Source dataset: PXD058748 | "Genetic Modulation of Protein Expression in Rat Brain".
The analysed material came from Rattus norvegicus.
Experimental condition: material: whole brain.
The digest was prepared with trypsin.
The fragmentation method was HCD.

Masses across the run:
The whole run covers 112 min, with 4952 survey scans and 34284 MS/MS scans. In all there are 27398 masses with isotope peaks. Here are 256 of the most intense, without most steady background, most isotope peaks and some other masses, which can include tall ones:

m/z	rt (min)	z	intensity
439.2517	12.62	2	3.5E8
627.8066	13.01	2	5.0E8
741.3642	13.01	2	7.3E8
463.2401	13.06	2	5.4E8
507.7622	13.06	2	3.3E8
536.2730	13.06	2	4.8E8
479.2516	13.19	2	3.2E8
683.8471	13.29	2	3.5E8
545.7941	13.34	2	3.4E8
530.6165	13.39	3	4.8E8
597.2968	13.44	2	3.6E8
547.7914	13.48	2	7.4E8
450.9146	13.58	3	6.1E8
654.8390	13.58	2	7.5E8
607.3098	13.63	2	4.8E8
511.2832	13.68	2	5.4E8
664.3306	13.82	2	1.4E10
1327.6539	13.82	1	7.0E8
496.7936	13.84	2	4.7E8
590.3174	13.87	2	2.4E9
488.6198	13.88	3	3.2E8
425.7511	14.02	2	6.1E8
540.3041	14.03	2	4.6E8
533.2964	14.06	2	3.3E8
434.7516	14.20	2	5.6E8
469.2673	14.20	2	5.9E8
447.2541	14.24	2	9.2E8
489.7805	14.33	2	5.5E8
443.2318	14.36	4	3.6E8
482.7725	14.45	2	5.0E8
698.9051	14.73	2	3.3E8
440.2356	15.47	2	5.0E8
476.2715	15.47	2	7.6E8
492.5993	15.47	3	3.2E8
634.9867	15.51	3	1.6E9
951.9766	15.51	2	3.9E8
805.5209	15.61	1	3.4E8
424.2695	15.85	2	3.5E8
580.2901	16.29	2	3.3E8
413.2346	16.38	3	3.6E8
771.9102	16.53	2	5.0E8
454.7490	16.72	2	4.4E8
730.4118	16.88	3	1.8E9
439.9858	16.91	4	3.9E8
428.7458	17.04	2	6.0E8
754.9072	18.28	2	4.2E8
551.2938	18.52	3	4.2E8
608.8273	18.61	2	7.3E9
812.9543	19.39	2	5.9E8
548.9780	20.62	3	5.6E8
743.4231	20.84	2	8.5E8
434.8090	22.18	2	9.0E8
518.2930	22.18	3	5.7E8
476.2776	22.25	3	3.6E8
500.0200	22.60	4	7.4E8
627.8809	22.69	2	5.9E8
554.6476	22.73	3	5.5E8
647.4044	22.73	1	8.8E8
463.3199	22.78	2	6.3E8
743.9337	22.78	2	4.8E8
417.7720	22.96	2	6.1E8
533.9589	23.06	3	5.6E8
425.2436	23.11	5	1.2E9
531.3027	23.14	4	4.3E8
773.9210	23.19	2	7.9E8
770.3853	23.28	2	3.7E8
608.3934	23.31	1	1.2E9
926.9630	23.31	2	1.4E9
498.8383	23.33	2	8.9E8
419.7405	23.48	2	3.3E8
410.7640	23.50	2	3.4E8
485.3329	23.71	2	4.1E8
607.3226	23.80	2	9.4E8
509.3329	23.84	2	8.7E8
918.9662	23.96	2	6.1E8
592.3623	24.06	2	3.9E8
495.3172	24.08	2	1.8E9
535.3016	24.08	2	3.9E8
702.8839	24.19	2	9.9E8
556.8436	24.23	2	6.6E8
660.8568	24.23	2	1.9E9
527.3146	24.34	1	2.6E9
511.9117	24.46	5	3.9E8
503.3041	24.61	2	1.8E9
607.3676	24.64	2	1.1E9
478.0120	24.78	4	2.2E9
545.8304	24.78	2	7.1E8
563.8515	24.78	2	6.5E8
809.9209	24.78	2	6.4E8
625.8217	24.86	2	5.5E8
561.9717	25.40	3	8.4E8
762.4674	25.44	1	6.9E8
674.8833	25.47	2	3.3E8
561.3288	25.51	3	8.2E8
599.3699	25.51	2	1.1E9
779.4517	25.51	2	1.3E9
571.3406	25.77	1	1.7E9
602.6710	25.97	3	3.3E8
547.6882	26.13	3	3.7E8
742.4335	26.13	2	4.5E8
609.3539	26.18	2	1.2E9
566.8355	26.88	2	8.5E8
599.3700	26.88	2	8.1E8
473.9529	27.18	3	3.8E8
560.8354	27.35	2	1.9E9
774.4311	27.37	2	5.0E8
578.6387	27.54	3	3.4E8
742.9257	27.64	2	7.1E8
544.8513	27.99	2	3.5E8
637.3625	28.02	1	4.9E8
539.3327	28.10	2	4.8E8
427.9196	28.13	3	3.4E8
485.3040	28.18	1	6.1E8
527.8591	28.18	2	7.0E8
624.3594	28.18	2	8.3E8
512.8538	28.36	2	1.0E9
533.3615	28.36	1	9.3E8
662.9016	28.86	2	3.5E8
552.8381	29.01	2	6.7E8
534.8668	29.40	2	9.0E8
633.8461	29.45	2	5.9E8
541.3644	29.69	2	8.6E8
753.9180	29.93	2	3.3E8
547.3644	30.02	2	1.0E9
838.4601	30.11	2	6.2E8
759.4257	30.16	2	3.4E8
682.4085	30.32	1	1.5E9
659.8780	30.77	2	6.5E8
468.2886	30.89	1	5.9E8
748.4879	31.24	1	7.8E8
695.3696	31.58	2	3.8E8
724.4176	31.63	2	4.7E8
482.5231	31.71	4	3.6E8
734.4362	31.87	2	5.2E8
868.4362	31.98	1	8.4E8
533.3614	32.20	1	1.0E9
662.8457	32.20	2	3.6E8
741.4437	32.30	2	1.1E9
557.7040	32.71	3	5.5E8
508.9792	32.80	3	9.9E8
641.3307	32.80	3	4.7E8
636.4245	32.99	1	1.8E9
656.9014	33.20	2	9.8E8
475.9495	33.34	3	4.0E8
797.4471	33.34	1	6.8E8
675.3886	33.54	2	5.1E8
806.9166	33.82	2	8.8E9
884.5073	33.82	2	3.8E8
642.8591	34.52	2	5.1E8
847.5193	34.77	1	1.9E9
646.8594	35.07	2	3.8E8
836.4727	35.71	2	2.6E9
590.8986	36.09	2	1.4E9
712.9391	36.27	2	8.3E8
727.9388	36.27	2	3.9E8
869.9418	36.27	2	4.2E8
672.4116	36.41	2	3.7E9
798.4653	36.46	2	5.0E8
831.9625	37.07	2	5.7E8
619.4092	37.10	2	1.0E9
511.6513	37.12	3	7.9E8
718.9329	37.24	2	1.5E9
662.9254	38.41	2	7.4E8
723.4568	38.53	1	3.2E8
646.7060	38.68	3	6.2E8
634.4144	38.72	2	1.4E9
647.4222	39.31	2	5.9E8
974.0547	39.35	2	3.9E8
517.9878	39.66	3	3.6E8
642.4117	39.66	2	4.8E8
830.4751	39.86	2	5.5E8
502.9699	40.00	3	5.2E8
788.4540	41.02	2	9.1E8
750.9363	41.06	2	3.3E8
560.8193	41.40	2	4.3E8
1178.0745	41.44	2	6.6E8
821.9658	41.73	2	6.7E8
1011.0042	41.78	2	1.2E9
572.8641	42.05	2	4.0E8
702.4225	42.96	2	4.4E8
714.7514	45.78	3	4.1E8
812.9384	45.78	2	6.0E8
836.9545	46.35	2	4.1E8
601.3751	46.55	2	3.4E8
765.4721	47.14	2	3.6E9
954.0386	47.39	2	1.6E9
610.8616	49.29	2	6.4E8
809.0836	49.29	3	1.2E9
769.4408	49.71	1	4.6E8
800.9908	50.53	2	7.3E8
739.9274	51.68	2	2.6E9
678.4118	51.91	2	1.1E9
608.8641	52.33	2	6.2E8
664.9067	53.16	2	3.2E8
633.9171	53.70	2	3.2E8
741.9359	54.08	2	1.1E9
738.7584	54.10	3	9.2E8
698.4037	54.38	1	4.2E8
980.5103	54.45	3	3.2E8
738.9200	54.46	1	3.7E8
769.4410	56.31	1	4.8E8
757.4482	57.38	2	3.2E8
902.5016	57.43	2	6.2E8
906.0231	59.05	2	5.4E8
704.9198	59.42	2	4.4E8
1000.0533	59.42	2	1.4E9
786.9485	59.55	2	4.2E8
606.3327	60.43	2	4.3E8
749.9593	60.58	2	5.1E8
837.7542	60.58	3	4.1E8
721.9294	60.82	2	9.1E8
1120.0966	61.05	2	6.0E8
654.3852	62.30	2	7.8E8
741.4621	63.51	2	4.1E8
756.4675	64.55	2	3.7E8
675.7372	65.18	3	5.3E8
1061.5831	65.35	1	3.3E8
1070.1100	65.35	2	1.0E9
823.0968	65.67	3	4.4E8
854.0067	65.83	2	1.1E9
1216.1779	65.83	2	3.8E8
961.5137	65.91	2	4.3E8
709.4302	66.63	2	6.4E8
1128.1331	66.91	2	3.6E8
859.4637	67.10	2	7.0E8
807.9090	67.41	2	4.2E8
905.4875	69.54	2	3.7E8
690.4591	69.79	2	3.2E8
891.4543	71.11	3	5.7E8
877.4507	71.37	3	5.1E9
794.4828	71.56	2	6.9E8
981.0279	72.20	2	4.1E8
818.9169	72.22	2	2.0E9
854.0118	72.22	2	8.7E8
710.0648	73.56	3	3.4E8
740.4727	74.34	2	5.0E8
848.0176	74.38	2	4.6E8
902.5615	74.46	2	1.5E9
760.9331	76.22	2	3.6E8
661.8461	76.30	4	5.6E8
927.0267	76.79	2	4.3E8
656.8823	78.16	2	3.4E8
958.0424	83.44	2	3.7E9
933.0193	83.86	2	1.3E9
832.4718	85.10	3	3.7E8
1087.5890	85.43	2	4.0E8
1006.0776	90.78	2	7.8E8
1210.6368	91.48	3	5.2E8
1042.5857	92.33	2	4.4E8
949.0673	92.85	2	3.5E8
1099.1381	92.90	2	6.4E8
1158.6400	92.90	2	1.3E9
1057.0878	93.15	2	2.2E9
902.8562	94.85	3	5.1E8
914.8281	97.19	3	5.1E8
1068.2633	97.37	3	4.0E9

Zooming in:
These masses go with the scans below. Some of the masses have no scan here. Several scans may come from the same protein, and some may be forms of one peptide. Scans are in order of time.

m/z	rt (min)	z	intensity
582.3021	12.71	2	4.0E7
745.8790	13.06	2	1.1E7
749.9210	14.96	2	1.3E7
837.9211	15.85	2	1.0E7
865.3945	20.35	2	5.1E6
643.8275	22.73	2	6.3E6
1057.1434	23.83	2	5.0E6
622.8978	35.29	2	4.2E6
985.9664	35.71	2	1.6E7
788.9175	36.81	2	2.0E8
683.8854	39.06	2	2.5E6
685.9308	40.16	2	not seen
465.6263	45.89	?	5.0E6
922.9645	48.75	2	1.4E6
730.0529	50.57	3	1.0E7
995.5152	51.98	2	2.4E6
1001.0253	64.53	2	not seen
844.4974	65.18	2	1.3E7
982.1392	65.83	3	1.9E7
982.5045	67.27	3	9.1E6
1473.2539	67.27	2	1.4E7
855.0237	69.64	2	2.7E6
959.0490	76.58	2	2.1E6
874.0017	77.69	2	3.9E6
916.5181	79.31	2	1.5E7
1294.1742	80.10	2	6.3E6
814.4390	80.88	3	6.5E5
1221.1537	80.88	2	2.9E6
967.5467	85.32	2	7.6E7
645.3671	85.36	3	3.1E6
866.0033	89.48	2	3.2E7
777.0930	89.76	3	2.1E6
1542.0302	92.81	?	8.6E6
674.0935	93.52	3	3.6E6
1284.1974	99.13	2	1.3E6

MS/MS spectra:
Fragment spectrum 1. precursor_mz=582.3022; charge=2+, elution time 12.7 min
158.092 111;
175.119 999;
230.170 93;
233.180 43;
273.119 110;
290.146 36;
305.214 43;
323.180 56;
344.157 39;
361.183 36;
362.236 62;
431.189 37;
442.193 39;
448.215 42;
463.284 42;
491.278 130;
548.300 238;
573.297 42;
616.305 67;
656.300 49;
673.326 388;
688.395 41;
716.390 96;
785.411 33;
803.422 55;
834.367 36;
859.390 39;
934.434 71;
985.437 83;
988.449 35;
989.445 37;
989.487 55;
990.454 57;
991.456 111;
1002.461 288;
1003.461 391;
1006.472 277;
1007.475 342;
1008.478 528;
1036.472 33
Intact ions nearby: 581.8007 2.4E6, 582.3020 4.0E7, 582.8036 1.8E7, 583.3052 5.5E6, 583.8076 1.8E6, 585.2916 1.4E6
Proposed peptide: (+304.21)-GEGPASADR - 99%
Matched peaks: 175.119 y1, 290.146 y2, 361.183 y3, 448.215 y4, 616.305 y6, 673.326 y7, 362.236 b1, 491.278 b2, 548.300 b3, 716.390 b5, 803.422 b6, 989.487 b8, 158.092 y1-NH3, 273.119 y2-NH3, 344.157 y3-NH3, 431.189 y4-NH3, 656.300 y7-NH3, 785.411 b6-H2O, 463.284 a2, 688.395 a5, 573.297 prec-H2O++, 442.193 PASAD internal, 305.214 intact tag

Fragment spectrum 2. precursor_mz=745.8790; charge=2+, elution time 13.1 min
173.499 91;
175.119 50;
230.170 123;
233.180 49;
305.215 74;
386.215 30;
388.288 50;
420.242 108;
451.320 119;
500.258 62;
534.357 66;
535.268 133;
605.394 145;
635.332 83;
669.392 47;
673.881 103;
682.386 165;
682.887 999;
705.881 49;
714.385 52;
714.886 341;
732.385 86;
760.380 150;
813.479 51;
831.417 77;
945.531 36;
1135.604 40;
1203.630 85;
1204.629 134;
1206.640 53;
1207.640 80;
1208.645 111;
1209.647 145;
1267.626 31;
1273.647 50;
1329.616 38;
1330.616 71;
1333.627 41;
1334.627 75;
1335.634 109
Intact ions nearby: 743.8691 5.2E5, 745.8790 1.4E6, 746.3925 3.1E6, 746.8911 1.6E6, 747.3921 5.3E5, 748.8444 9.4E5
Proposed peptide: (+304.21)-GTENGVENPNR - 90%
Matched peaks: 175.119 y1, 386.215 y3, 500.258 y4, 305.215 intact tag

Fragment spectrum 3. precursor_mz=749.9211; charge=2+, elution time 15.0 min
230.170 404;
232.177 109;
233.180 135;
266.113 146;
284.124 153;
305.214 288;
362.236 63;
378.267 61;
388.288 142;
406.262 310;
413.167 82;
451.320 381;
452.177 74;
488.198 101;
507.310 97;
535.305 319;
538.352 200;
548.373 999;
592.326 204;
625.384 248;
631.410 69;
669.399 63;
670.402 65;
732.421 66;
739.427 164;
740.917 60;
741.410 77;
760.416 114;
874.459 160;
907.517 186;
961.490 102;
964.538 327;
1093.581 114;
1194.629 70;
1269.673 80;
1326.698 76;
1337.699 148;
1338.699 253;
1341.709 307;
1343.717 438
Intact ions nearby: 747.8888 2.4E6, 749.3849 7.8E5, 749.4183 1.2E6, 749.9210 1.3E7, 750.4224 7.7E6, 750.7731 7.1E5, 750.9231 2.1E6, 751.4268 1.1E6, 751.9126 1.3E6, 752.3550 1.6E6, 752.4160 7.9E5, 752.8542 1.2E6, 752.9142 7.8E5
Proposed peptide: (+304.21)-TEGPANSSK(+304.21) - 99%
Matched peaks: 451.320 y1, 538.352 y2, 625.384 y3, 739.427 y4, 907.517 y6, 964.538 y7, 1093.581 y8, 406.262 b1, 535.305 b2, 592.326 b3, 760.416 b5, 874.459 b6, 961.490 b7, 378.267 a1, 507.310 a2, 732.421 a5, 740.917 prec-H2O++, 741.410 prec-NH3++, 266.113 EGP-H2O internal, 284.124 EGP internal, 305.214 intact tag

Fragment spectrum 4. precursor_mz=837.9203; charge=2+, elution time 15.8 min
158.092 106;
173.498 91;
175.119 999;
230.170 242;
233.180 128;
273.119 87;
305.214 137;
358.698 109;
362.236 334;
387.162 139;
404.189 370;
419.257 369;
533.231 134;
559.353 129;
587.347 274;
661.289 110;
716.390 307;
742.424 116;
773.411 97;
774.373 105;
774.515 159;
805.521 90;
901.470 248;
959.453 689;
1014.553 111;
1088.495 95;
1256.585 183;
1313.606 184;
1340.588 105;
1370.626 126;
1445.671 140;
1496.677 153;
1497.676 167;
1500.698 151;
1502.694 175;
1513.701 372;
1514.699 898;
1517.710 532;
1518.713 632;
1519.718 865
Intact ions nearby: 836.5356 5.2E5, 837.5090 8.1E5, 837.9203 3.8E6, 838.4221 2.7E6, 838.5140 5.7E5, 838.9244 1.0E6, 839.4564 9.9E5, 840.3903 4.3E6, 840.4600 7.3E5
Proposed peptide: (+304.21)-GGPAEGQLQENDR - 99%
Matched peaks: 175.119 y1, 404.189 y3, 533.231 y4, 661.289 y5, 774.373 y6, 959.453 y8, 1088.495 y9, 1256.585 y11, 1313.606 y12, 362.236 b1, 419.257 b2, 587.347 b4, 716.390 b5, 773.411 b6, 901.470 b7, 1014.553 b8, 158.092 y1-NH3, 273.119 y2-NH3, 387.162 y3-NH3, 559.353 a4, 305.214 intact tag

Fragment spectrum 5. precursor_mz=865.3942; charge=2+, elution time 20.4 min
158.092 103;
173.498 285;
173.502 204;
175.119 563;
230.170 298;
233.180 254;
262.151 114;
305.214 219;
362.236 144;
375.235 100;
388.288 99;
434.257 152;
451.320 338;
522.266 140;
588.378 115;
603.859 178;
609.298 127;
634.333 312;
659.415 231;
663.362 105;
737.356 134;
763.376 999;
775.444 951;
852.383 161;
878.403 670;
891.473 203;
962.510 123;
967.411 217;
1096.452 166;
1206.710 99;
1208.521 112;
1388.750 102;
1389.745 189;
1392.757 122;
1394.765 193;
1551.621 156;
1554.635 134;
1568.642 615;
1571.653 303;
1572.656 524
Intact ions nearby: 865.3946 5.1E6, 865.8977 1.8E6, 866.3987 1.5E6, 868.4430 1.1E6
Proposed peptide: (+304.21)-GC(+57.02)SQDDEC(+57.02)VSLR - 99%
Matched peaks: 175.119 y1, 375.235 y3, 634.333 y5, 763.376 y6, 878.403 y7, 1208.521 y10, 362.236 b1, 522.266 b2, 609.298 b3, 737.356 b4, 852.383 b5, 967.411 b6, 1096.452 b7, 158.092 y1-NH3, 305.214 intact tag

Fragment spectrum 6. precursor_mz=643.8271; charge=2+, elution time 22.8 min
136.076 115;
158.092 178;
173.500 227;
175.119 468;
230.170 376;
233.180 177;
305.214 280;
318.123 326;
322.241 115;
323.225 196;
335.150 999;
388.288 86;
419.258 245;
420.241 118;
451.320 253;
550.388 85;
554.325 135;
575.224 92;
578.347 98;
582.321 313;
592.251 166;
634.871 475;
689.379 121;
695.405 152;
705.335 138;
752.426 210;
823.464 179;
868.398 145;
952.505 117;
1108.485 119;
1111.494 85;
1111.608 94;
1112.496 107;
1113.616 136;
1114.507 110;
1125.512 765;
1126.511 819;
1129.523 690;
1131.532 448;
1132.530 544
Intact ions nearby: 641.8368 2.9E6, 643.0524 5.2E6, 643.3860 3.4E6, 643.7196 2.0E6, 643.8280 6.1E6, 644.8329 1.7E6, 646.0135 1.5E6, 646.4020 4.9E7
Proposed peptide: (+304.21)-NYLGAEC(+57.02)R - 99%
Matched peaks: 175.119 y1, 335.150 y2, 592.251 y5, 705.335 y6, 868.398 y7, 419.258 b1, 582.321 b2, 695.405 b3, 752.426 b4, 823.464 b5, 952.505 b6, 158.092 y1-NH3, 318.123 y2-NH3, 575.224 y5-NH3, 554.325 a2, 136.076 imm(Y), 305.214 intact tag

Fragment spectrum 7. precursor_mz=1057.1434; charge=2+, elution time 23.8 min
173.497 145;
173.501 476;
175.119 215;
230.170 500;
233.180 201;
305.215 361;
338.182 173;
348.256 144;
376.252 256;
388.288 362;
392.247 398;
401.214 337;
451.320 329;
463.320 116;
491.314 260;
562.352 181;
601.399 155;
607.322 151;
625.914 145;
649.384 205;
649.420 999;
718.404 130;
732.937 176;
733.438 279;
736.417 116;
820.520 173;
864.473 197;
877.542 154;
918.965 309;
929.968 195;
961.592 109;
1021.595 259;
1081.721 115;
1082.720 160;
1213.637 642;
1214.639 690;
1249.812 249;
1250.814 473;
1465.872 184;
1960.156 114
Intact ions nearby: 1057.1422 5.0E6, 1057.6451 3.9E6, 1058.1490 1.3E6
Proposed peptide: (+304.21)-SVASSQPAK(+304.21)PTK(+304.21) - 99%
Matched peaks: 451.320 y1, 649.420 y3, 1081.721 y4, 1249.812 y6, 392.247 b1, 491.314 b2, 562.352 b3, 649.384 b4, 736.417 b5, 864.473 b6, 732.937 b9++, 718.404 b5-H2O, 463.320 a2, 601.399 PAK(+304.21) internal, 305.215 intact tag, 733.438 b9++ isotope

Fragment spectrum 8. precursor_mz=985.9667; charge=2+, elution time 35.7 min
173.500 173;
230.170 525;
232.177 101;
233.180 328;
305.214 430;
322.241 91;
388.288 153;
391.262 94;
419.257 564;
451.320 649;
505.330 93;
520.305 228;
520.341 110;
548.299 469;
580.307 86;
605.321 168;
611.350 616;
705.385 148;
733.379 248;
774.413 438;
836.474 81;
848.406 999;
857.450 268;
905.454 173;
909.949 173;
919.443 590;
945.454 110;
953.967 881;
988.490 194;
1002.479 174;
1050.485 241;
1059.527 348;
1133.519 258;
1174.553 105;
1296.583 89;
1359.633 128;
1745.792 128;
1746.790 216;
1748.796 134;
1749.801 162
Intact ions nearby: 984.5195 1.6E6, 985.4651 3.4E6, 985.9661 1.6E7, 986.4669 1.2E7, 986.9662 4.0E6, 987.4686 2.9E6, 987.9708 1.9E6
Proposed peptide: (+304.21)-NEGQDAM(+15.99)MYC(+57.02)K(+304.21) - 55% or (+304.21)-NEGQDAMM(+15.99)YC(+57.02)K(+304.21) - 40%
Matched peaks, taking the likeliest candidate: 451.320 y1, 611.350 y2, 774.413 y3, 905.454 y4, 419.257 b1, 548.299 b2, 605.321 b3, 733.379 b4, 848.406 b5, 919.443 b6, 988.490 y5-CH4SO, 1059.527 y6-CH4SO, 1174.553 y7-CH4SO, 1359.633 y9-CH4SO, 1002.479 b7-CH4SO, 1133.519 b8-CH4SO, 1296.583 b9-CH4SO, 391.262 a1, 520.305 a2, 705.385 a4, 953.967 prec-CH4SO++, 305.214 intact tag

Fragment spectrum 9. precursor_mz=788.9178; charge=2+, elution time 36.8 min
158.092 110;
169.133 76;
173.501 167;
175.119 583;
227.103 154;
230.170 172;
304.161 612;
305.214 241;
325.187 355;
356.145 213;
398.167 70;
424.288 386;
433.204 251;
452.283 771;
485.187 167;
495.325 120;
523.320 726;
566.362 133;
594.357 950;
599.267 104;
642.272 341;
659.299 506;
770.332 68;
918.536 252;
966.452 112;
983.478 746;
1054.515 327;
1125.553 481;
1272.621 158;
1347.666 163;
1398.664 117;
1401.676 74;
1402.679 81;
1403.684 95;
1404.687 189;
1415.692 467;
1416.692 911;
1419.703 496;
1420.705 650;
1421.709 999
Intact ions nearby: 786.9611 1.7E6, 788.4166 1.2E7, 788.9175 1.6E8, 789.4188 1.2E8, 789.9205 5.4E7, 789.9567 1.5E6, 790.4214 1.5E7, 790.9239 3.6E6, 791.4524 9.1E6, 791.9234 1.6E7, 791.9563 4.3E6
Proposed peptide: (+304.21)-FAAPVQPEEER - 99%
Matched peaks: 175.119 y1, 304.161 y2, 433.204 y3, 659.299 y5, 983.478 y8, 1054.515 y9, 1125.553 y10, 452.283 b1, 523.320 b2, 594.357 b3, 918.536 b6, 158.092 y1-NH3, 642.272 y5-NH3, 770.332 y6-NH3, 966.452 y8-NH3, 424.288 a1, 495.325 a2, 566.362 a3, 227.103 PE internal, 325.187 PVQ internal, 356.145 PEE internal, 485.187 PEEE internal, 305.214 intact tag

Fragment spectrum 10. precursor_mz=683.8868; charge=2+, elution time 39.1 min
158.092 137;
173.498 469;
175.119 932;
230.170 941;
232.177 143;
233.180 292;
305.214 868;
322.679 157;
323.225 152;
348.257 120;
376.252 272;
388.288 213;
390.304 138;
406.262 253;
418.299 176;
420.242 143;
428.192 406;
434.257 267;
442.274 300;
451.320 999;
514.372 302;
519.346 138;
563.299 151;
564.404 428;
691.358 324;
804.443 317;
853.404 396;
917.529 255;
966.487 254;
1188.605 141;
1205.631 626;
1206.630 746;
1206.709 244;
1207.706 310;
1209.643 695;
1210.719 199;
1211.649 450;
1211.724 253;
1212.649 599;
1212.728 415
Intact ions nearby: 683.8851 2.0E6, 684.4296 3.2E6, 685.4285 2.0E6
Proposed peptide: (+304.21)-ATC(+57.02)SEIILR - 99%
Matched peaks: 175.119 y1, 514.372 y4, 376.252 b1, 853.404 b5, 966.487 b6, 158.092 y1-NH3, 348.257 a1, 305.214 intact tag

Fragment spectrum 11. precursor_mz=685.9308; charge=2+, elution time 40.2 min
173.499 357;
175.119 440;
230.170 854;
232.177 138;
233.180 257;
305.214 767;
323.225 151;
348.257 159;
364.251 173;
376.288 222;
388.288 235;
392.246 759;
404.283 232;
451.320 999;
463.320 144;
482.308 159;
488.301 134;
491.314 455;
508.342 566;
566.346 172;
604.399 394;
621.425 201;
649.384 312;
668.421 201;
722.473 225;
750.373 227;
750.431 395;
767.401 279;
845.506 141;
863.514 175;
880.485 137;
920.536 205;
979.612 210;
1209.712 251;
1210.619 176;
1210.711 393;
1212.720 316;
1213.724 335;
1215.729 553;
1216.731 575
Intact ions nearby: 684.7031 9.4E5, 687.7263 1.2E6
Proposed peptide: (+304.21)-SSGLTLGK(+304.21) - 70%
Matched peaks: 451.320 y1, 508.342 y2, 621.425 y3, 722.473 y4, 979.612 y7, 392.246 b1, 649.384 b4, 750.431 b5, 863.514 b6, 920.536 b7, 491.314 y2-NH3, 604.399 y3-NH3, 845.506 b6-H2O, 364.251 a1, 305.214 intact tag

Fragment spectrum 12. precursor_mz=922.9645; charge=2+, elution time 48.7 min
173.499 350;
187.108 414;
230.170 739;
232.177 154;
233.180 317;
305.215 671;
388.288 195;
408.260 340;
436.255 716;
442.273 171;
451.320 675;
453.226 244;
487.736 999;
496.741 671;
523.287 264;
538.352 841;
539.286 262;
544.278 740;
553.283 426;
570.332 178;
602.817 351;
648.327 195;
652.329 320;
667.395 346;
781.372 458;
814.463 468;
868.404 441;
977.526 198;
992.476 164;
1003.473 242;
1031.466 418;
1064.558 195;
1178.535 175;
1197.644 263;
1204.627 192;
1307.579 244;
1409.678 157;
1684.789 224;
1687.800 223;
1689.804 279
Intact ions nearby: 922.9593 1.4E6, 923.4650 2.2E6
Proposed peptide: (+304.21)-MSEESYFESK(+304.21) - 99%
Matched peaks: 451.320 y1, 538.352 y2, 667.395 y3, 814.463 y4, 977.526 y5, 1064.558 y6, 1409.678 y9, 436.255 b1, 523.287 b2, 652.329 b3, 781.372 b4, 868.404 b5, 1031.466 b6, 1178.535 b7, 1307.579 b8, 408.260 a1, 1003.473 a6, 305.215 intact tag

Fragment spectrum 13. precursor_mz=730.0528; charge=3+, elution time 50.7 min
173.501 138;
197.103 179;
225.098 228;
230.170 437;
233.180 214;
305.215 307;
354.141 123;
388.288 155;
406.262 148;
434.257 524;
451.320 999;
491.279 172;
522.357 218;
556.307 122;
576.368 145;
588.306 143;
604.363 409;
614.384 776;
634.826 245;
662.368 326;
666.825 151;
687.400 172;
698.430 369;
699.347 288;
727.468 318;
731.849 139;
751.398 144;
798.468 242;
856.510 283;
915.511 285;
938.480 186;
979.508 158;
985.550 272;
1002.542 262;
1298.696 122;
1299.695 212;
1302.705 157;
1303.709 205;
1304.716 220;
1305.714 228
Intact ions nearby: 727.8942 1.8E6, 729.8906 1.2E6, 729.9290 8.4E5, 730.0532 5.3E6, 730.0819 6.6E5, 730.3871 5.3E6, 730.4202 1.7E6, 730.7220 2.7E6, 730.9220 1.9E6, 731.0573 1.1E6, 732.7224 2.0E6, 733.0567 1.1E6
Proposed peptide: (+304.21)-EGLM(+15.99)LDSHEELYK(+304.21) - 99%
Matched peaks: 451.320 y1, 614.384 y2, 727.468 y3, 856.510 y4, 985.550 y5, 434.257 b1, 491.279 b2, 604.363 b3, 751.398 b4, 979.508 b6, 666.825 b9++, 687.400 b4-CH4SO, 915.511 b6-CH4SO, 1002.542 b7-CH4SO, 406.262 a1, 576.368 a3, 197.103 SH-CO internal, 225.098 SH internal, 354.141 SHE internal, 305.215 intact tag

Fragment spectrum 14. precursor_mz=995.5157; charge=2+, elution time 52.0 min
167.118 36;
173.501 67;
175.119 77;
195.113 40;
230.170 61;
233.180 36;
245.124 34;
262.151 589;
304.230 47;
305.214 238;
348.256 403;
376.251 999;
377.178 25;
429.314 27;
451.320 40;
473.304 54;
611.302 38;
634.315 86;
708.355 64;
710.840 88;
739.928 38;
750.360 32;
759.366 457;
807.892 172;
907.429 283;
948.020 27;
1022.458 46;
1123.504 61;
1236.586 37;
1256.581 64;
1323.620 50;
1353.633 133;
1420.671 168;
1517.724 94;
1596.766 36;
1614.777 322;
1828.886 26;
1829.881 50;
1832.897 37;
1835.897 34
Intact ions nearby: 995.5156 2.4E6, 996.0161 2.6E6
Proposed peptide: (+304.21)-APPPSLTDC(+57.02)IGTVDSR - 99%
Matched peaks: 175.119 y1, 262.151 y2, 377.178 y3, 634.315 y6, 907.429 y8, 1022.458 y9, 1123.504 y10, 1236.586 y11, 1323.620 y12, 1420.671 y13, 710.840 y13++, 1517.724 y14, 759.366 y14++, 1614.777 y15, 807.892 y15++, 376.251 b1, 473.304 b2, 245.124 y2-NH3, 750.360 y14-H2O++, 1596.766 y15-H2O, 348.256 a1, 167.118 PP-CO internal, 195.113 PP internal, 611.302 PPSLTD internal, 305.214 intact tag

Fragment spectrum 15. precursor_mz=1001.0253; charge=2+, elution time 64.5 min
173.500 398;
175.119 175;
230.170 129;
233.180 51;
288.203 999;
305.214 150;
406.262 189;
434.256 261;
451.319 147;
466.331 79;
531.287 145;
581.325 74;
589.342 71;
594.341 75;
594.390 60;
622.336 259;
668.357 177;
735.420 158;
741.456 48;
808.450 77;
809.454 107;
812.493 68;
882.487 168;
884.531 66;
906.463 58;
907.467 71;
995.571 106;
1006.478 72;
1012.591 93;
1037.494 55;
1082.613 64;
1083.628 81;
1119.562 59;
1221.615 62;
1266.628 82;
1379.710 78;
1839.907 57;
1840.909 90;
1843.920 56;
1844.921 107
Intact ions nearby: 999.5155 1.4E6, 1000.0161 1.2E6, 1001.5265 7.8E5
Proposed peptide: (+304.21)-TSEIFLSSTAEGADLR - 99%
Matched peaks: 175.119 y1, 288.203 y2, 531.287 y5, 1006.478 y10, 1119.562 y11, 1266.628 y12, 1379.710 y13, 406.262 b1, 622.336 b3, 735.420 b4, 882.487 b5, 995.571 b6, 1082.613 b7, 594.341 a3, 305.214 intact tag

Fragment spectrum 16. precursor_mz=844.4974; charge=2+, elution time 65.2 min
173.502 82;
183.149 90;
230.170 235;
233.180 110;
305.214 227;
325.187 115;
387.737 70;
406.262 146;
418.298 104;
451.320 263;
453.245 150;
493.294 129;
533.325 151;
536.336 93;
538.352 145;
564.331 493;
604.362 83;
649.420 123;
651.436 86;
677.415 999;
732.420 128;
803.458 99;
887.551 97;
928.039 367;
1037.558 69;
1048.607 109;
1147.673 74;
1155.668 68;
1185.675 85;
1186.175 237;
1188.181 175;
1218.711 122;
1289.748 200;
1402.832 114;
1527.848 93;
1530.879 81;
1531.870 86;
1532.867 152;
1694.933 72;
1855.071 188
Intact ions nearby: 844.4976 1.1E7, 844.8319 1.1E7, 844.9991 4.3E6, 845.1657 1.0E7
Proposed peptide: (+304.21)-LDAQASFLSK(+304.21) - 99%
Matched peaks: 451.320 y1, 538.352 y2, 651.436 y3, 1155.668 y8, 418.298 b1, 533.325 b2, 604.362 b3, 732.420 b4, 803.458 b5, 1037.558 b7, 305.214 intact tag

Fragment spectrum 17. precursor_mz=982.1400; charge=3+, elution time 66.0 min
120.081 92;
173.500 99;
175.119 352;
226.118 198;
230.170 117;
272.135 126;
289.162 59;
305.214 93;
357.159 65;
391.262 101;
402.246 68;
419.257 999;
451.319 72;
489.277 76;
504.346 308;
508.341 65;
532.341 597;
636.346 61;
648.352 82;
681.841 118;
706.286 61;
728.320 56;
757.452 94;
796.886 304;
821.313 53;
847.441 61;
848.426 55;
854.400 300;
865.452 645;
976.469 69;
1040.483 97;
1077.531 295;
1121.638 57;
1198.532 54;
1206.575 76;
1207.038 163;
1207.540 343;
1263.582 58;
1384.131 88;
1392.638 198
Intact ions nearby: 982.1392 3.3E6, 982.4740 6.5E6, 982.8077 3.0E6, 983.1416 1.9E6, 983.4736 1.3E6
Proposed peptide: (+304.21)-NIPQMSFDDTEREPDQTFSLNR - 99%
Matched peaks: 175.119 y1, 289.162 y2, 402.246 y3, 489.277 y4, 636.346 y5, 865.452 y7, 1077.531 y9, 1206.575 y10, 681.841 y11++, 796.886 y13++, 854.400 y14++, 1207.038 y20++, 1263.582 y21++, 419.257 b1, 532.341 b2, 757.452 b4, 1040.483 b15++, 272.135 y2-NH3, 847.441 y7-H2O, 848.426 y7-NH3, 1198.532 y20-NH3++, 391.262 a1, 504.346 a2, 976.469 prec-NH3+++, 226.118 PQ internal, 357.159 PQM internal, 706.286 PQMSFD internal, 120.081 imm(F), 305.214 intact tag, 1207.540 y20++ isotope

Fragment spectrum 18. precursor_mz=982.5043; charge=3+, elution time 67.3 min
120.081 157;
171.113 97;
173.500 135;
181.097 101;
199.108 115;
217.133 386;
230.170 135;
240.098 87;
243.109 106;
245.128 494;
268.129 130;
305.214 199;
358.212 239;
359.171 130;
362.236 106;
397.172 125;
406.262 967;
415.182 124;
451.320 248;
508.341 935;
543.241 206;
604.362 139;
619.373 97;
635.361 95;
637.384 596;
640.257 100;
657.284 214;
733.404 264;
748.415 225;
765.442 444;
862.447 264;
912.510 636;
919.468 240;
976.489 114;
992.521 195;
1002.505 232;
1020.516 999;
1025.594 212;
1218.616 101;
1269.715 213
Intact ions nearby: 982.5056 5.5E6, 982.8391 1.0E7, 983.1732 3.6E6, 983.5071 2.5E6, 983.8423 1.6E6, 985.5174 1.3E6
Proposed peptide: (+304.21)-TPTEEGTPTSEQNPFLFQEGK(+304.21) - 99%
Matched peaks: 451.320 y1, 508.341 y2, 637.384 y3, 765.442 y4, 912.510 y5, 1025.594 y6, 1269.715 y8, 635.361 y8++, 406.262 b1, 604.362 b3, 733.404 b4, 862.447 b5, 919.468 b6, 1020.516 b7, 1218.616 b9, 619.373 y3-H2O, 748.415 y4-NH3, 1002.505 b7-H2O, 992.521 a7, 171.113 PT-CO internal, 181.097 PT-H2O internal, 199.108 PT internal, 217.133 PF-CO internal, 243.109 QN internal, 245.128 PF internal, 358.212 PFL internal, 359.171 NPF internal, 415.182 PTSE internal, 543.241 PTSEQ internal, 657.284 PTSEQN internal, 120.081 imm(F), 305.214 intact tag

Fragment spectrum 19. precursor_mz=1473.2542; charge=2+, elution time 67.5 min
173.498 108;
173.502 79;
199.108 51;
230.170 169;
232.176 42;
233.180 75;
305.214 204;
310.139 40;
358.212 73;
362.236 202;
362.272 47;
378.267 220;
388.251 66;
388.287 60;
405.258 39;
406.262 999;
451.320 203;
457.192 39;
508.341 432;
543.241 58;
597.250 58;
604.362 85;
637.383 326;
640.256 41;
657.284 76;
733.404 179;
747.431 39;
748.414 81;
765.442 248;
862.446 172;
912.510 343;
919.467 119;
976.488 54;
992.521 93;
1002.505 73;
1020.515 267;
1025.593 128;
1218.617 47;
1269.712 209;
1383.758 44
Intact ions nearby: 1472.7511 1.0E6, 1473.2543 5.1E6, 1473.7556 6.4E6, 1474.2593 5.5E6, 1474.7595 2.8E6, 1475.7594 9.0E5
The same neutral mass as scan 18, in a different charge state and at about the same time. Shared peaks include that scan's b9, y1, y2, y3, y4, y5, y6 and y8.
Proposed peptide: (+304.21)-TPTEEGTPTSEQNPFLFQEGK(+304.21) - 99%
Matched peaks: 451.320 y1, 508.341 y2, 637.383 y3, 765.442 y4, 912.510 y5, 1025.593 y6, 1269.712 y8, 1383.758 y9, 406.262 b1, 604.362 b3, 733.404 b4, 862.446 b5, 919.467 b6, 1020.515 b7, 1218.617 b9, 747.431 y4-H2O, 748.414 y4-NH3, 1002.505 b7-H2O, 378.267 a1, 992.521 a7, 199.108 PT internal, 358.212 PFL internal, 457.192 PTEE internal, 543.241 PTSEQ internal, 657.284 PTSEQN internal, 305.214 intact tag

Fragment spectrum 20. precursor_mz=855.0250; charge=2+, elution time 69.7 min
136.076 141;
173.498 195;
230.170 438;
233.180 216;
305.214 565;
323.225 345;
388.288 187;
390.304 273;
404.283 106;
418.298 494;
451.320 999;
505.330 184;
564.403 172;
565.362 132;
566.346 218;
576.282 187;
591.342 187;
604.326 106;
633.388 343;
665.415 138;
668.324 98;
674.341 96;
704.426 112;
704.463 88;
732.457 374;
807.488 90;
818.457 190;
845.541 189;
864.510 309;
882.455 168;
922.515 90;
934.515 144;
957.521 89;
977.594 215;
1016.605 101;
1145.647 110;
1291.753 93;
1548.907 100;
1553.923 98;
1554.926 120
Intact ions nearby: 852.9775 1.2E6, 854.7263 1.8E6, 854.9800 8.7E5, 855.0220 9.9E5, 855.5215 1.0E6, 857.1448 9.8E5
Proposed peptide: (+304.21)-ISQVLGNEIK(+304.21) - 99%
Matched peaks: 451.320 y1, 564.403 y2, 807.488 y4, 864.510 y5, 977.594 y6, 1291.753 y9, 418.298 b1, 505.330 b2, 633.388 b3, 732.457 b4, 845.541 b5, 1016.605 b7, 1145.647 b8, 390.304 a1, 704.463 a4, 305.214 intact tag

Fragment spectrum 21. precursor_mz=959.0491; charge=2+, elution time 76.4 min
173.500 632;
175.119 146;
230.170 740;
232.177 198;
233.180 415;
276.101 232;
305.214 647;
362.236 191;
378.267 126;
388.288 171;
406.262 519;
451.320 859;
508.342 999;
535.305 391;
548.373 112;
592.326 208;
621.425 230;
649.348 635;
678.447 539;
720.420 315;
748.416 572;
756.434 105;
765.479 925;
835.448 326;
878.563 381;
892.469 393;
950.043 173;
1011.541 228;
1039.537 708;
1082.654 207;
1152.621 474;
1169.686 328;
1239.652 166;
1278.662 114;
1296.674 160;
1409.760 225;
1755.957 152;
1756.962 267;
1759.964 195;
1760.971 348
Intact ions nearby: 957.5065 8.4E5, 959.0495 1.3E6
Proposed peptide: (+304.21)-TEGGVSGFISGLGK(+304.21) - 99%
Matched peaks: 451.320 y1, 508.342 y2, 621.425 y3, 678.447 y4, 765.479 y5, 878.563 y6, 1082.654 y8, 1169.686 y9, 406.262 b1, 535.305 b2, 592.326 b3, 649.348 b4, 748.416 b5, 835.448 b6, 892.469 b7, 1039.537 b8, 1152.621 b9, 1239.652 b10, 1296.674 b11, 1409.760 b12, 1278.662 b11-H2O, 378.267 a1, 720.420 a5, 1011.541 a8, 950.043 prec-H2O++, 305.214 intact tag

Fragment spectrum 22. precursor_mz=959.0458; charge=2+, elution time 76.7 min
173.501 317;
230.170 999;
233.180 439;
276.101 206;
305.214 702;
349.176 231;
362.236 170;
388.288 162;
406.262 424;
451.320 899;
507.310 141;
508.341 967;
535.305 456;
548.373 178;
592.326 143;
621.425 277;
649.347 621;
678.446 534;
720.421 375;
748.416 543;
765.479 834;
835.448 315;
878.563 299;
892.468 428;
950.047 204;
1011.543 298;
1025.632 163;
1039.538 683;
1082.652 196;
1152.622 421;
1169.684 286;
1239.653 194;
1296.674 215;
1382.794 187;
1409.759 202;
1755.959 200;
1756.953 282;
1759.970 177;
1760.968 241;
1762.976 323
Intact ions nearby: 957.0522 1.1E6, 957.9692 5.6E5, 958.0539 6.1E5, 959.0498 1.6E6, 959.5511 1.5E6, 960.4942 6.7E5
Same precursor as scan 21 and at about the same time. The peaks in common include scan 21's y1, y2, y3, y4, y5, y6, y8 and y9.
Proposed peptide: (+304.21)-TEGGVSGFISGLGK(+304.21) - 99%
Matched peaks: 451.320 y1, 508.341 y2, 621.425 y3, 678.446 y4, 765.479 y5, 878.563 y6, 1025.632 y7, 1082.652 y8, 1169.684 y9, 1382.794 y12, 406.262 b1, 535.305 b2, 592.326 b3, 649.347 b4, 748.416 b5, 835.448 b6, 892.468 b7, 1039.538 b8, 1152.622 b9, 1239.653 b10, 1296.674 b11, 1409.759 b12, 507.310 a2, 720.421 a5, 1011.543 a8, 950.047 prec-H2O++, 305.214 intact tag

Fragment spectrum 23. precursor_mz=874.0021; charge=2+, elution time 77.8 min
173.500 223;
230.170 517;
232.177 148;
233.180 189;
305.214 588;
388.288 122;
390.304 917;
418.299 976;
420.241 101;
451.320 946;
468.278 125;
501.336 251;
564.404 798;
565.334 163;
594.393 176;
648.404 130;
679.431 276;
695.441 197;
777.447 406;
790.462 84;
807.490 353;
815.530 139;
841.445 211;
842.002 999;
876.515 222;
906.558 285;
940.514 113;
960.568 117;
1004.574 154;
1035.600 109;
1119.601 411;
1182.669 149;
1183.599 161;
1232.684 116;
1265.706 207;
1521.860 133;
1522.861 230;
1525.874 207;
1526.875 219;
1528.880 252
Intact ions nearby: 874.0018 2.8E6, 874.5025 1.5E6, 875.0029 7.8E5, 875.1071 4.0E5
Proposed peptide: (+304.21)-IM(+15.99)FEVQDLK(+304.21) - 99%
Matched peaks: 451.320 y1, 564.404 y2, 679.431 y3, 807.490 y4, 906.558 y5, 1035.600 y6, 1182.669 y7, 418.299 b1, 565.334 b2, 841.445 b4, 940.514 b5, 1183.599 b7, 790.462 y4-NH3, 1265.706 y8-CH4SO, 501.336 b2-CH4SO, 648.404 b3-CH4SO, 777.447 b4-CH4SO, 876.515 b5-CH4SO, 1004.574 b6-CH4SO, 1119.601 b7-CH4SO, 1232.684 b8-CH4SO, 390.304 a1, 842.002 prec-CH4SO++, 305.214 intact tag

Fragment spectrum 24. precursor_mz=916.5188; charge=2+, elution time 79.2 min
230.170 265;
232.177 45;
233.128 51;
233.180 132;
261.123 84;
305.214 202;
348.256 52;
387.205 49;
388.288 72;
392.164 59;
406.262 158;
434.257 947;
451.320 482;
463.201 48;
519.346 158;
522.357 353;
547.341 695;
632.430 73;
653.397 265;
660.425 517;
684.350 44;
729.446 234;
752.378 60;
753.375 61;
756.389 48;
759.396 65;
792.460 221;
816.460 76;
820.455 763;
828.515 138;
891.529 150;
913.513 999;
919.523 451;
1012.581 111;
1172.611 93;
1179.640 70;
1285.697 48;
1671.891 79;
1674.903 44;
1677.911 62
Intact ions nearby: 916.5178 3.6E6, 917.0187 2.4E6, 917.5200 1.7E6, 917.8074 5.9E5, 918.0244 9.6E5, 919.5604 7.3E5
Proposed peptide: (+304.21)-ELIC(+57.02)VPYMAK(+304.21) - 50% or (+304.21)-EIIC(+57.02)VPYMAK(+304.21) - 50%
Matched peaks, taking the likeliest candidate: 451.320 y1, 522.357 y2, 653.397 y3, 816.460 y4, 913.513 y5, 1012.581 y6, 1172.611 y7, 1285.697 y8, 434.257 b1, 547.341 b2, 660.425 b3, 820.455 b4, 919.523 b5, 1179.640 b7, 406.262 a1, 519.346 a2, 632.430 a3, 792.460 a4, 891.529 a5, 233.128 PY-CO internal, 261.123 PY internal, 387.205 LIC(+57.02) internal, 392.164 PYM internal, 463.201 PYMA internal, 305.214 intact tag

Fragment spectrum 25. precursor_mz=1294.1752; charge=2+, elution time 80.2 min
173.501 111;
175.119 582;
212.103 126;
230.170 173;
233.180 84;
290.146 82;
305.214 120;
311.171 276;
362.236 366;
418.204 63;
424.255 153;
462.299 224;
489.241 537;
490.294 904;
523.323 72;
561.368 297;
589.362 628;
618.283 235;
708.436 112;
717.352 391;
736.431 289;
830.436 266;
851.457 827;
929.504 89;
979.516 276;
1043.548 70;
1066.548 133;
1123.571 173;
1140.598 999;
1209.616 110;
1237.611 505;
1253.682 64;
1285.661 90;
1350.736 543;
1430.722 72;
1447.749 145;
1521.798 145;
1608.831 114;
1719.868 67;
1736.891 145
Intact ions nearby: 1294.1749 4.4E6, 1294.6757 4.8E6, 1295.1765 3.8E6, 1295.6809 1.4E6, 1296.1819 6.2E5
Proposed peptide: (+304.21)-GQVFDQSGNPLPNVIVEAQDR - 99%
Matched peaks: 175.119 y1, 290.146 y2, 418.204 y3, 489.241 y4, 618.283 y5, 717.352 y6, 830.436 y7, 929.504 y8, 1043.548 y9, 1140.598 y10, 1253.682 y11, 1350.736 y12, 1521.798 y14, 1608.831 y15, 1736.891 y16, 362.236 b1, 490.294 b2, 589.362 b3, 736.431 b4, 851.457 b5, 979.516 b6, 1066.548 b7, 1123.571 b8, 1237.611 b9, 1447.749 b11, 1719.868 y16-NH3, 1430.722 b11-NH3, 462.299 a2, 561.368 a3, 708.436 a4, 1209.616 a9, 1285.661 prec-NH3++, 212.103 NP internal, 311.171 PNV internal, 424.255 LPNV internal, 523.323 PNVIV internal, 305.214 intact tag

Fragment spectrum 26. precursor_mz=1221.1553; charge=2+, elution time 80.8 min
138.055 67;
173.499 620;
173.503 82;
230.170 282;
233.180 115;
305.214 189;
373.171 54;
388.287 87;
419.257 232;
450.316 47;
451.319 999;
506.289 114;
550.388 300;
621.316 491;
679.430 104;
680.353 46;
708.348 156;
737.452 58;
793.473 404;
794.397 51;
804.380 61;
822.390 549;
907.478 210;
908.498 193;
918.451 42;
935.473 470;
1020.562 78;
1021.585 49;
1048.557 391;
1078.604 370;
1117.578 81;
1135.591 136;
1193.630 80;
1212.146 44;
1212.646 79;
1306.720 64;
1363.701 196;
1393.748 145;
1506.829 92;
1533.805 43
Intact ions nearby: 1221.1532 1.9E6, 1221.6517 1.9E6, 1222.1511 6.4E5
Proposed peptide: (+304.21)-NSDSNLLSLDGLDNEVK(+304.21) - 99%
Matched peaks: 451.319 y1, 550.388 y2, 679.430 y3, 793.473 y4, 908.498 y5, 1021.585 y6, 1078.604 y7, 1193.630 y8, 1306.720 y9, 1393.748 y10, 1506.829 y11, 419.257 b1, 506.289 b2, 621.316 b3, 708.348 b4, 822.390 b5, 935.473 b6, 1048.557 b7, 1135.591 b8, 1363.701 b10, 1533.805 b12, 804.380 b5-H2O, 918.451 b6-NH3, 1117.578 b8-H2O, 680.353 a4, 794.397 a5, 907.478 a6, 1020.562 a7, 1212.146 prec-H2O++, 1212.646 prec-NH3++, 373.171 SLDG internal, 305.214 intact tag

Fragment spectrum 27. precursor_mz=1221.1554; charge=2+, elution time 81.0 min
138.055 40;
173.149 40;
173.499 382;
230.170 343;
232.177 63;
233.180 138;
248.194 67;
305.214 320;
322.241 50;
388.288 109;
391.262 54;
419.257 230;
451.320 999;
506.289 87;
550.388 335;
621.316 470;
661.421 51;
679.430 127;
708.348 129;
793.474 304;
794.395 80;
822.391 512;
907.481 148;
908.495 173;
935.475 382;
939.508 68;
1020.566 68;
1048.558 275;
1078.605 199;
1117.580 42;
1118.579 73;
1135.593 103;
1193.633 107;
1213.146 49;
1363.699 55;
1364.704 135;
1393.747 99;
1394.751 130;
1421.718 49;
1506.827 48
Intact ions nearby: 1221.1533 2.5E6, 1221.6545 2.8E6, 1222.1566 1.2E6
Same precursor as scan 26 and at about the same time. Recurring here: scan 26's y2, y3, y4, y5, y7, y8, y10 and y11.
Proposed peptide: (+304.21)-NSDSNLLSLDGLDNEVK(+304.21) - 99%
Matched peaks: 451.320 y1, 550.388 y2, 679.430 y3, 793.474 y4, 908.495 y5, 1078.605 y7, 1193.633 y8, 1393.747 y10, 1506.827 y11, 419.257 b1, 506.289 b2, 621.316 b3, 708.348 b4, 822.391 b5, 935.475 b6, 1048.558 b7, 1135.593 b8, 1363.699 b10, 661.421 y3-H2O, 1117.580 b8-H2O, 391.262 a1, 794.395 a5, 907.481 a6, 1020.566 a7, 305.214 intact tag, 1394.751 y10 isotope

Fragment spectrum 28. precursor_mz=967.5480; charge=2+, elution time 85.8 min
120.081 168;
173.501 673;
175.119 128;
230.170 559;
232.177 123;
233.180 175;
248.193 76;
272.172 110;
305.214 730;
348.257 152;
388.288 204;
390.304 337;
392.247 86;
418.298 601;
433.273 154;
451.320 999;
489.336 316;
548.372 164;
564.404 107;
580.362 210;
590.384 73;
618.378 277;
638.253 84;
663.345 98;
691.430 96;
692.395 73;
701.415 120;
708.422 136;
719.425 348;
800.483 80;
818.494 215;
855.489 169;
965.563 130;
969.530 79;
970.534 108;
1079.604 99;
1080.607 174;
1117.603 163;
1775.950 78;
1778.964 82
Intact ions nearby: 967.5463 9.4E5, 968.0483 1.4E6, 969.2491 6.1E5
Proposed peptide: (+304.21)-LAETVFNFQEK(+304.21) - 99%
Matched peaks: 451.320 y1, 580.362 y2, 708.422 y3, 855.489 y4, 969.530 y5, 418.298 b1, 489.336 b2, 618.378 b3, 719.425 b4, 818.494 b5, 965.563 b6, 1079.604 b7, 701.415 b4-H2O, 800.483 b5-H2O, 390.304 a1, 590.384 a3, 691.430 a4, 120.081 imm(F), 305.214 intact tag

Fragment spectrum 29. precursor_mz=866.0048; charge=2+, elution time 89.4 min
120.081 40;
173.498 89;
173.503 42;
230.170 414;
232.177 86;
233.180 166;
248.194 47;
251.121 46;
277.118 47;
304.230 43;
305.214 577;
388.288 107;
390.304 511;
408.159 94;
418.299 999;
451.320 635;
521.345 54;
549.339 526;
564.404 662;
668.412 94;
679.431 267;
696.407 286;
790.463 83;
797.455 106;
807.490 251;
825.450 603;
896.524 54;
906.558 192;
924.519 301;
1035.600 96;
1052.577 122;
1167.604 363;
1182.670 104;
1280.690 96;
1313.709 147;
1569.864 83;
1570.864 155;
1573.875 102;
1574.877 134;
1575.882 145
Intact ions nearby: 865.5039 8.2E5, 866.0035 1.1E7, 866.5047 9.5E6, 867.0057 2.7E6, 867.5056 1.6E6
Against scan 23, the neutral mass is about 15.99 Da lighter. The peaks in common include scan 23's b1, y1, y2, y3, y4, y5, y6 and y7. Shifted by that mass: that scan's b2 to 549.339, b4 to 825.450, b5 to 924.519, b7 to 1167.604.
Proposed peptide: (+304.21)-IMFEVQDLK(+304.21) - 99%
Matched peaks: 451.320 y1, 564.404 y2, 679.431 y3, 807.490 y4, 906.558 y5, 1035.600 y6, 1182.670 y7, 1313.709 y8, 418.299 b1, 549.339 b2, 696.407 b3, 825.450 b4, 924.519 b5, 1052.577 b6, 1167.604 b7, 1280.690 b8, 790.463 y4-NH3, 390.304 a1, 521.345 a2, 668.412 a3, 797.455 a4, 896.524 a5, 277.118 FE internal, 408.159 MFE internal, 120.081 imm(F), 305.214 intact tag

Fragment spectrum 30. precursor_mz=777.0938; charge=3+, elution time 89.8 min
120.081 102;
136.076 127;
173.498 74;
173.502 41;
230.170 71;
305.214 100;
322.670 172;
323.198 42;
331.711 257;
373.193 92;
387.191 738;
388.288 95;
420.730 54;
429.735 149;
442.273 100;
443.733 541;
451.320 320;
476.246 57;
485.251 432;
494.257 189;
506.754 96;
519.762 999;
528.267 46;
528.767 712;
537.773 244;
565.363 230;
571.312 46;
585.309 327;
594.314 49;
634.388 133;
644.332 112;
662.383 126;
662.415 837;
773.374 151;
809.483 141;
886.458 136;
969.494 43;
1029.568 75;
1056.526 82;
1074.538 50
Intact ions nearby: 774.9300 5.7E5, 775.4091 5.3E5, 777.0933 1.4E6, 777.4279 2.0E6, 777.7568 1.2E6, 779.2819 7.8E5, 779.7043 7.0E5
Proposed peptide: (+304.21)-HSDELTSLLGYFPNK(+304.21) - 99%
Matched peaks: 451.320 y1, 565.363 y2, 662.415 y3, 331.711 y3++, 809.483 y4, 1029.568 y6, 442.273 b1, 644.332 b3, 322.670 b3++, 773.374 b4, 387.191 b4++, 886.458 b5, 443.733 b5++, 494.257 b6++, 1074.538 b7, 537.773 b7++, 594.314 b8++, 323.198 y3-NH3++, 969.494 b6-H2O, 485.251 b6-H2O++, 1056.526 b7-H2O, 528.767 b7-H2O++, 585.309 b8-H2O++, 120.081 imm(F), 136.076 imm(Y), 305.214 intact tag

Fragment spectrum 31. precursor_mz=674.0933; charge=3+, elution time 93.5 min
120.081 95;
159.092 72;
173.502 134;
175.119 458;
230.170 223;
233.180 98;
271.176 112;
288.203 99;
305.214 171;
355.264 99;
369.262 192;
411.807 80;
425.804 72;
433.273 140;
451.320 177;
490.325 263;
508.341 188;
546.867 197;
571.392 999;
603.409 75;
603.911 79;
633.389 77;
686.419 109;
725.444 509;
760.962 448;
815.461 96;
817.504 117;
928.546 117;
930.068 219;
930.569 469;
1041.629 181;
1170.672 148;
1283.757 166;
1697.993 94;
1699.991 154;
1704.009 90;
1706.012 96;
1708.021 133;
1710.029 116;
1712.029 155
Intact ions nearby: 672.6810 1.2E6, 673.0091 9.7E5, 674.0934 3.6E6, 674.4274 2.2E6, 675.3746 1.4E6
Proposed peptide: (+304.21)-K(+304.21)IELLEDALVLR - 99%
Matched peaks: 175.119 y1, 288.203 y2, 571.392 y5, 686.419 y6, 815.461 y7, 928.546 y8, 1041.629 y9, 1170.672 y10, 1283.757 y11, 369.262 b1++, 425.804 b2++, 490.325 b3++, 546.867 b4++, 603.409 b5++, 725.444 b7++, 760.962 b8++, 817.504 b9++, 271.176 y2-NH3, 305.214 intact tag, 603.911 b5++ isotope

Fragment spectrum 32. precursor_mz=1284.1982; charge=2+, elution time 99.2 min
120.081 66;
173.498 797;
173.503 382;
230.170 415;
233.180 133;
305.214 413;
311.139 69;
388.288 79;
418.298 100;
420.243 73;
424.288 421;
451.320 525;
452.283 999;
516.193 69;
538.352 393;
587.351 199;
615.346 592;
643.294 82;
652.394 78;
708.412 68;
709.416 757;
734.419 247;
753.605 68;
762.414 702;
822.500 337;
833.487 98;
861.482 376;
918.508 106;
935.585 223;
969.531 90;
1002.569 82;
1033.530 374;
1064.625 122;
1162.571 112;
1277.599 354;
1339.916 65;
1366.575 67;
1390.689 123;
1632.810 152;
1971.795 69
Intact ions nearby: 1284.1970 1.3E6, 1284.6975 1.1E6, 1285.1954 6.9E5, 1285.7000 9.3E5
Proposed peptide: (+304.21)-FYFVGDEDLLEIIGNSK(+304.21) - 99%
Matched peaks: 451.320 y1, 538.352 y2, 652.394 y3, 709.416 y4, 822.500 y5, 935.585 y6, 1064.625 y7, 452.283 b1, 615.346 b2, 762.414 b3, 861.482 b4, 918.508 b5, 1033.530 b6, 1162.571 b7, 1277.599 b8, 1390.689 b9, 1632.810 b11, 424.288 a1, 587.351 a2, 734.419 a3, 833.487 a4, 311.139 YF internal, 120.081 imm(F), 305.214 intact tag

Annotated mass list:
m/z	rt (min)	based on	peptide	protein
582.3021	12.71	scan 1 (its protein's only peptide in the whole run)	(+304.21)-GEGPASADR	Nrcam (rests on one peptide)
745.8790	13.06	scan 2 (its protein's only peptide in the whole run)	(+304.21)-GTENGVENPNR	Tram1l1 (rests on one peptide)
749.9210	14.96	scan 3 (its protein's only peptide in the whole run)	(+304.21)-TEGPANSSK(+304.21)	Rab15 (rests on one peptide)
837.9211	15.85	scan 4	(+304.21)-GGPAEGQLQENDR	Tjp1
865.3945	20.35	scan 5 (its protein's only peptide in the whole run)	(+304.21)-GC(+57.02)SQDDEC(+57.02)VSLR	Dlgap1 (rests on one peptide)
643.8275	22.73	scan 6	(+304.21)-NYLGAEC(+57.02)R	Flii
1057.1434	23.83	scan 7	(+304.21)-SVASSQPAK(+304.21)PTK(+304.21)	Tjp1
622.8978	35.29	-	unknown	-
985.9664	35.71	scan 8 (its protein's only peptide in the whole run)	(+304.21)-NEGQDAM(+15.99)MYC(+57.02)K(+304.21) (site uncertain)	Nptn (rests on one peptide)
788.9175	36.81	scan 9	(+304.21)-FAAPVQPEEER	Map2
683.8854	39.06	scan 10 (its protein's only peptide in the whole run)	(+304.21)-ATC(+57.02)SEIILR	Pigx (rests on one peptide)
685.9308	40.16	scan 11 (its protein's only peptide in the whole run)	(+304.21)-SSGLTLGK(+304.21) (uncertain)	Slc9a9, if the peptide is right (rests on one peptide)
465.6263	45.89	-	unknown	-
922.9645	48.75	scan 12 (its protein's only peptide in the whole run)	(+304.21)-MSEESYFESK(+304.21)	Map3k20 (rests on one peptide)
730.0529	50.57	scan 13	(+304.21)-EGLM(+15.99)LDSHEELYK(+304.21)	Dync1h1
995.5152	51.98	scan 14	(+304.21)-APPPSLTDC(+57.02)IGTVDSR	Chmp5
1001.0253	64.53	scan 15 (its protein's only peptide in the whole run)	(+304.21)-TSEIFLSSTAEGADLR	Ankhd1 (rests on one peptide)
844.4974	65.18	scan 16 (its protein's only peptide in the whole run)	(+304.21)-LDAQASFLSK(+304.21)	Itih1 (rests on one peptide)
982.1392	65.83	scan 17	(+304.21)-NIPQMSFDDTEREPDQTFSLNR	Pithd1
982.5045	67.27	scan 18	(+304.21)-TPTEEGTPTSEQNPFLFQEGK(+304.21)	Ank2
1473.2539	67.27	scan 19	(+304.21)-TPTEEGTPTSEQNPFLFQEGK(+304.21)	Ank2
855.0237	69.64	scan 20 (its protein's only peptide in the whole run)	(+304.21)-ISQVLGNEIK(+304.21)	Tp53i11 (rests on one peptide)
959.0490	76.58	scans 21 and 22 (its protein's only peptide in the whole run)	(+304.21)-TEGGVSGFISGLGK(+304.21)	Vps13d (rests on one peptide)
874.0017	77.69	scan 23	(+304.21)-IM(+15.99)FEVQDLK(+304.21)	Dync1h1
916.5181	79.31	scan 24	(+304.21)-ELIC(+57.02)VPYMAK(+304.21) (I or L uncertain)	Ank2
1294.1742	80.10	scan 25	(+304.21)-GQVFDQSGNPLPNVIVEAQDR	Cpm
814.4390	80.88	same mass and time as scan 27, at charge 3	(+304.21)-NSDSNLLSLDGLDNEVK(+304.21)	Trappc8
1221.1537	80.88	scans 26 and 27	(+304.21)-NSDSNLLSLDGLDNEVK(+304.21)	Trappc8
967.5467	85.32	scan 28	(+304.21)-LAETVFNFQEK(+304.21)	Dync1h1
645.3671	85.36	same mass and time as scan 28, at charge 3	(+304.21)-LAETVFNFQEK(+304.21)	Dync1h1
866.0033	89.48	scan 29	(+304.21)-IMFEVQDLK(+304.21)	Dync1h1
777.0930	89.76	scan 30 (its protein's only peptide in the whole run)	(+304.21)-HSDELTSLLGYFPNK(+304.21)	Rad50 (rests on one peptide)
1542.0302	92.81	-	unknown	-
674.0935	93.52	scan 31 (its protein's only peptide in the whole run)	(+304.21)-K(+304.21)IELLEDALVLR	Snap47 (rests on one peptide)
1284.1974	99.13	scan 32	(+304.21)-FYFVGDEDLLEIIGNSK(+304.21)	Dync1h1

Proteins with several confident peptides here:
- Scans 4 and 7: 2 peptides of Tight junction protein ZO-1 (Tjp1, A0A0G2K2P5). These scans cover residues 62-74 and 175-186 of its 1765 residues.
- Scans 13, 23, 28, 29 and 32: 4 peptides of Cytoplasmic dynein 1 heavy chain 1 (Dync1h1, P38650). These scans cover residues 834-844, 1627-1643, 2339-2347 and 3038-3050 of its 4644 residues.
- Scans 18, 19 and 24: 2 peptides of Ankyrin 2 (Ank2, A0A0G2KAS9). These scans cover residues 1335-1344 and 3098-3118 of its 4013 residues.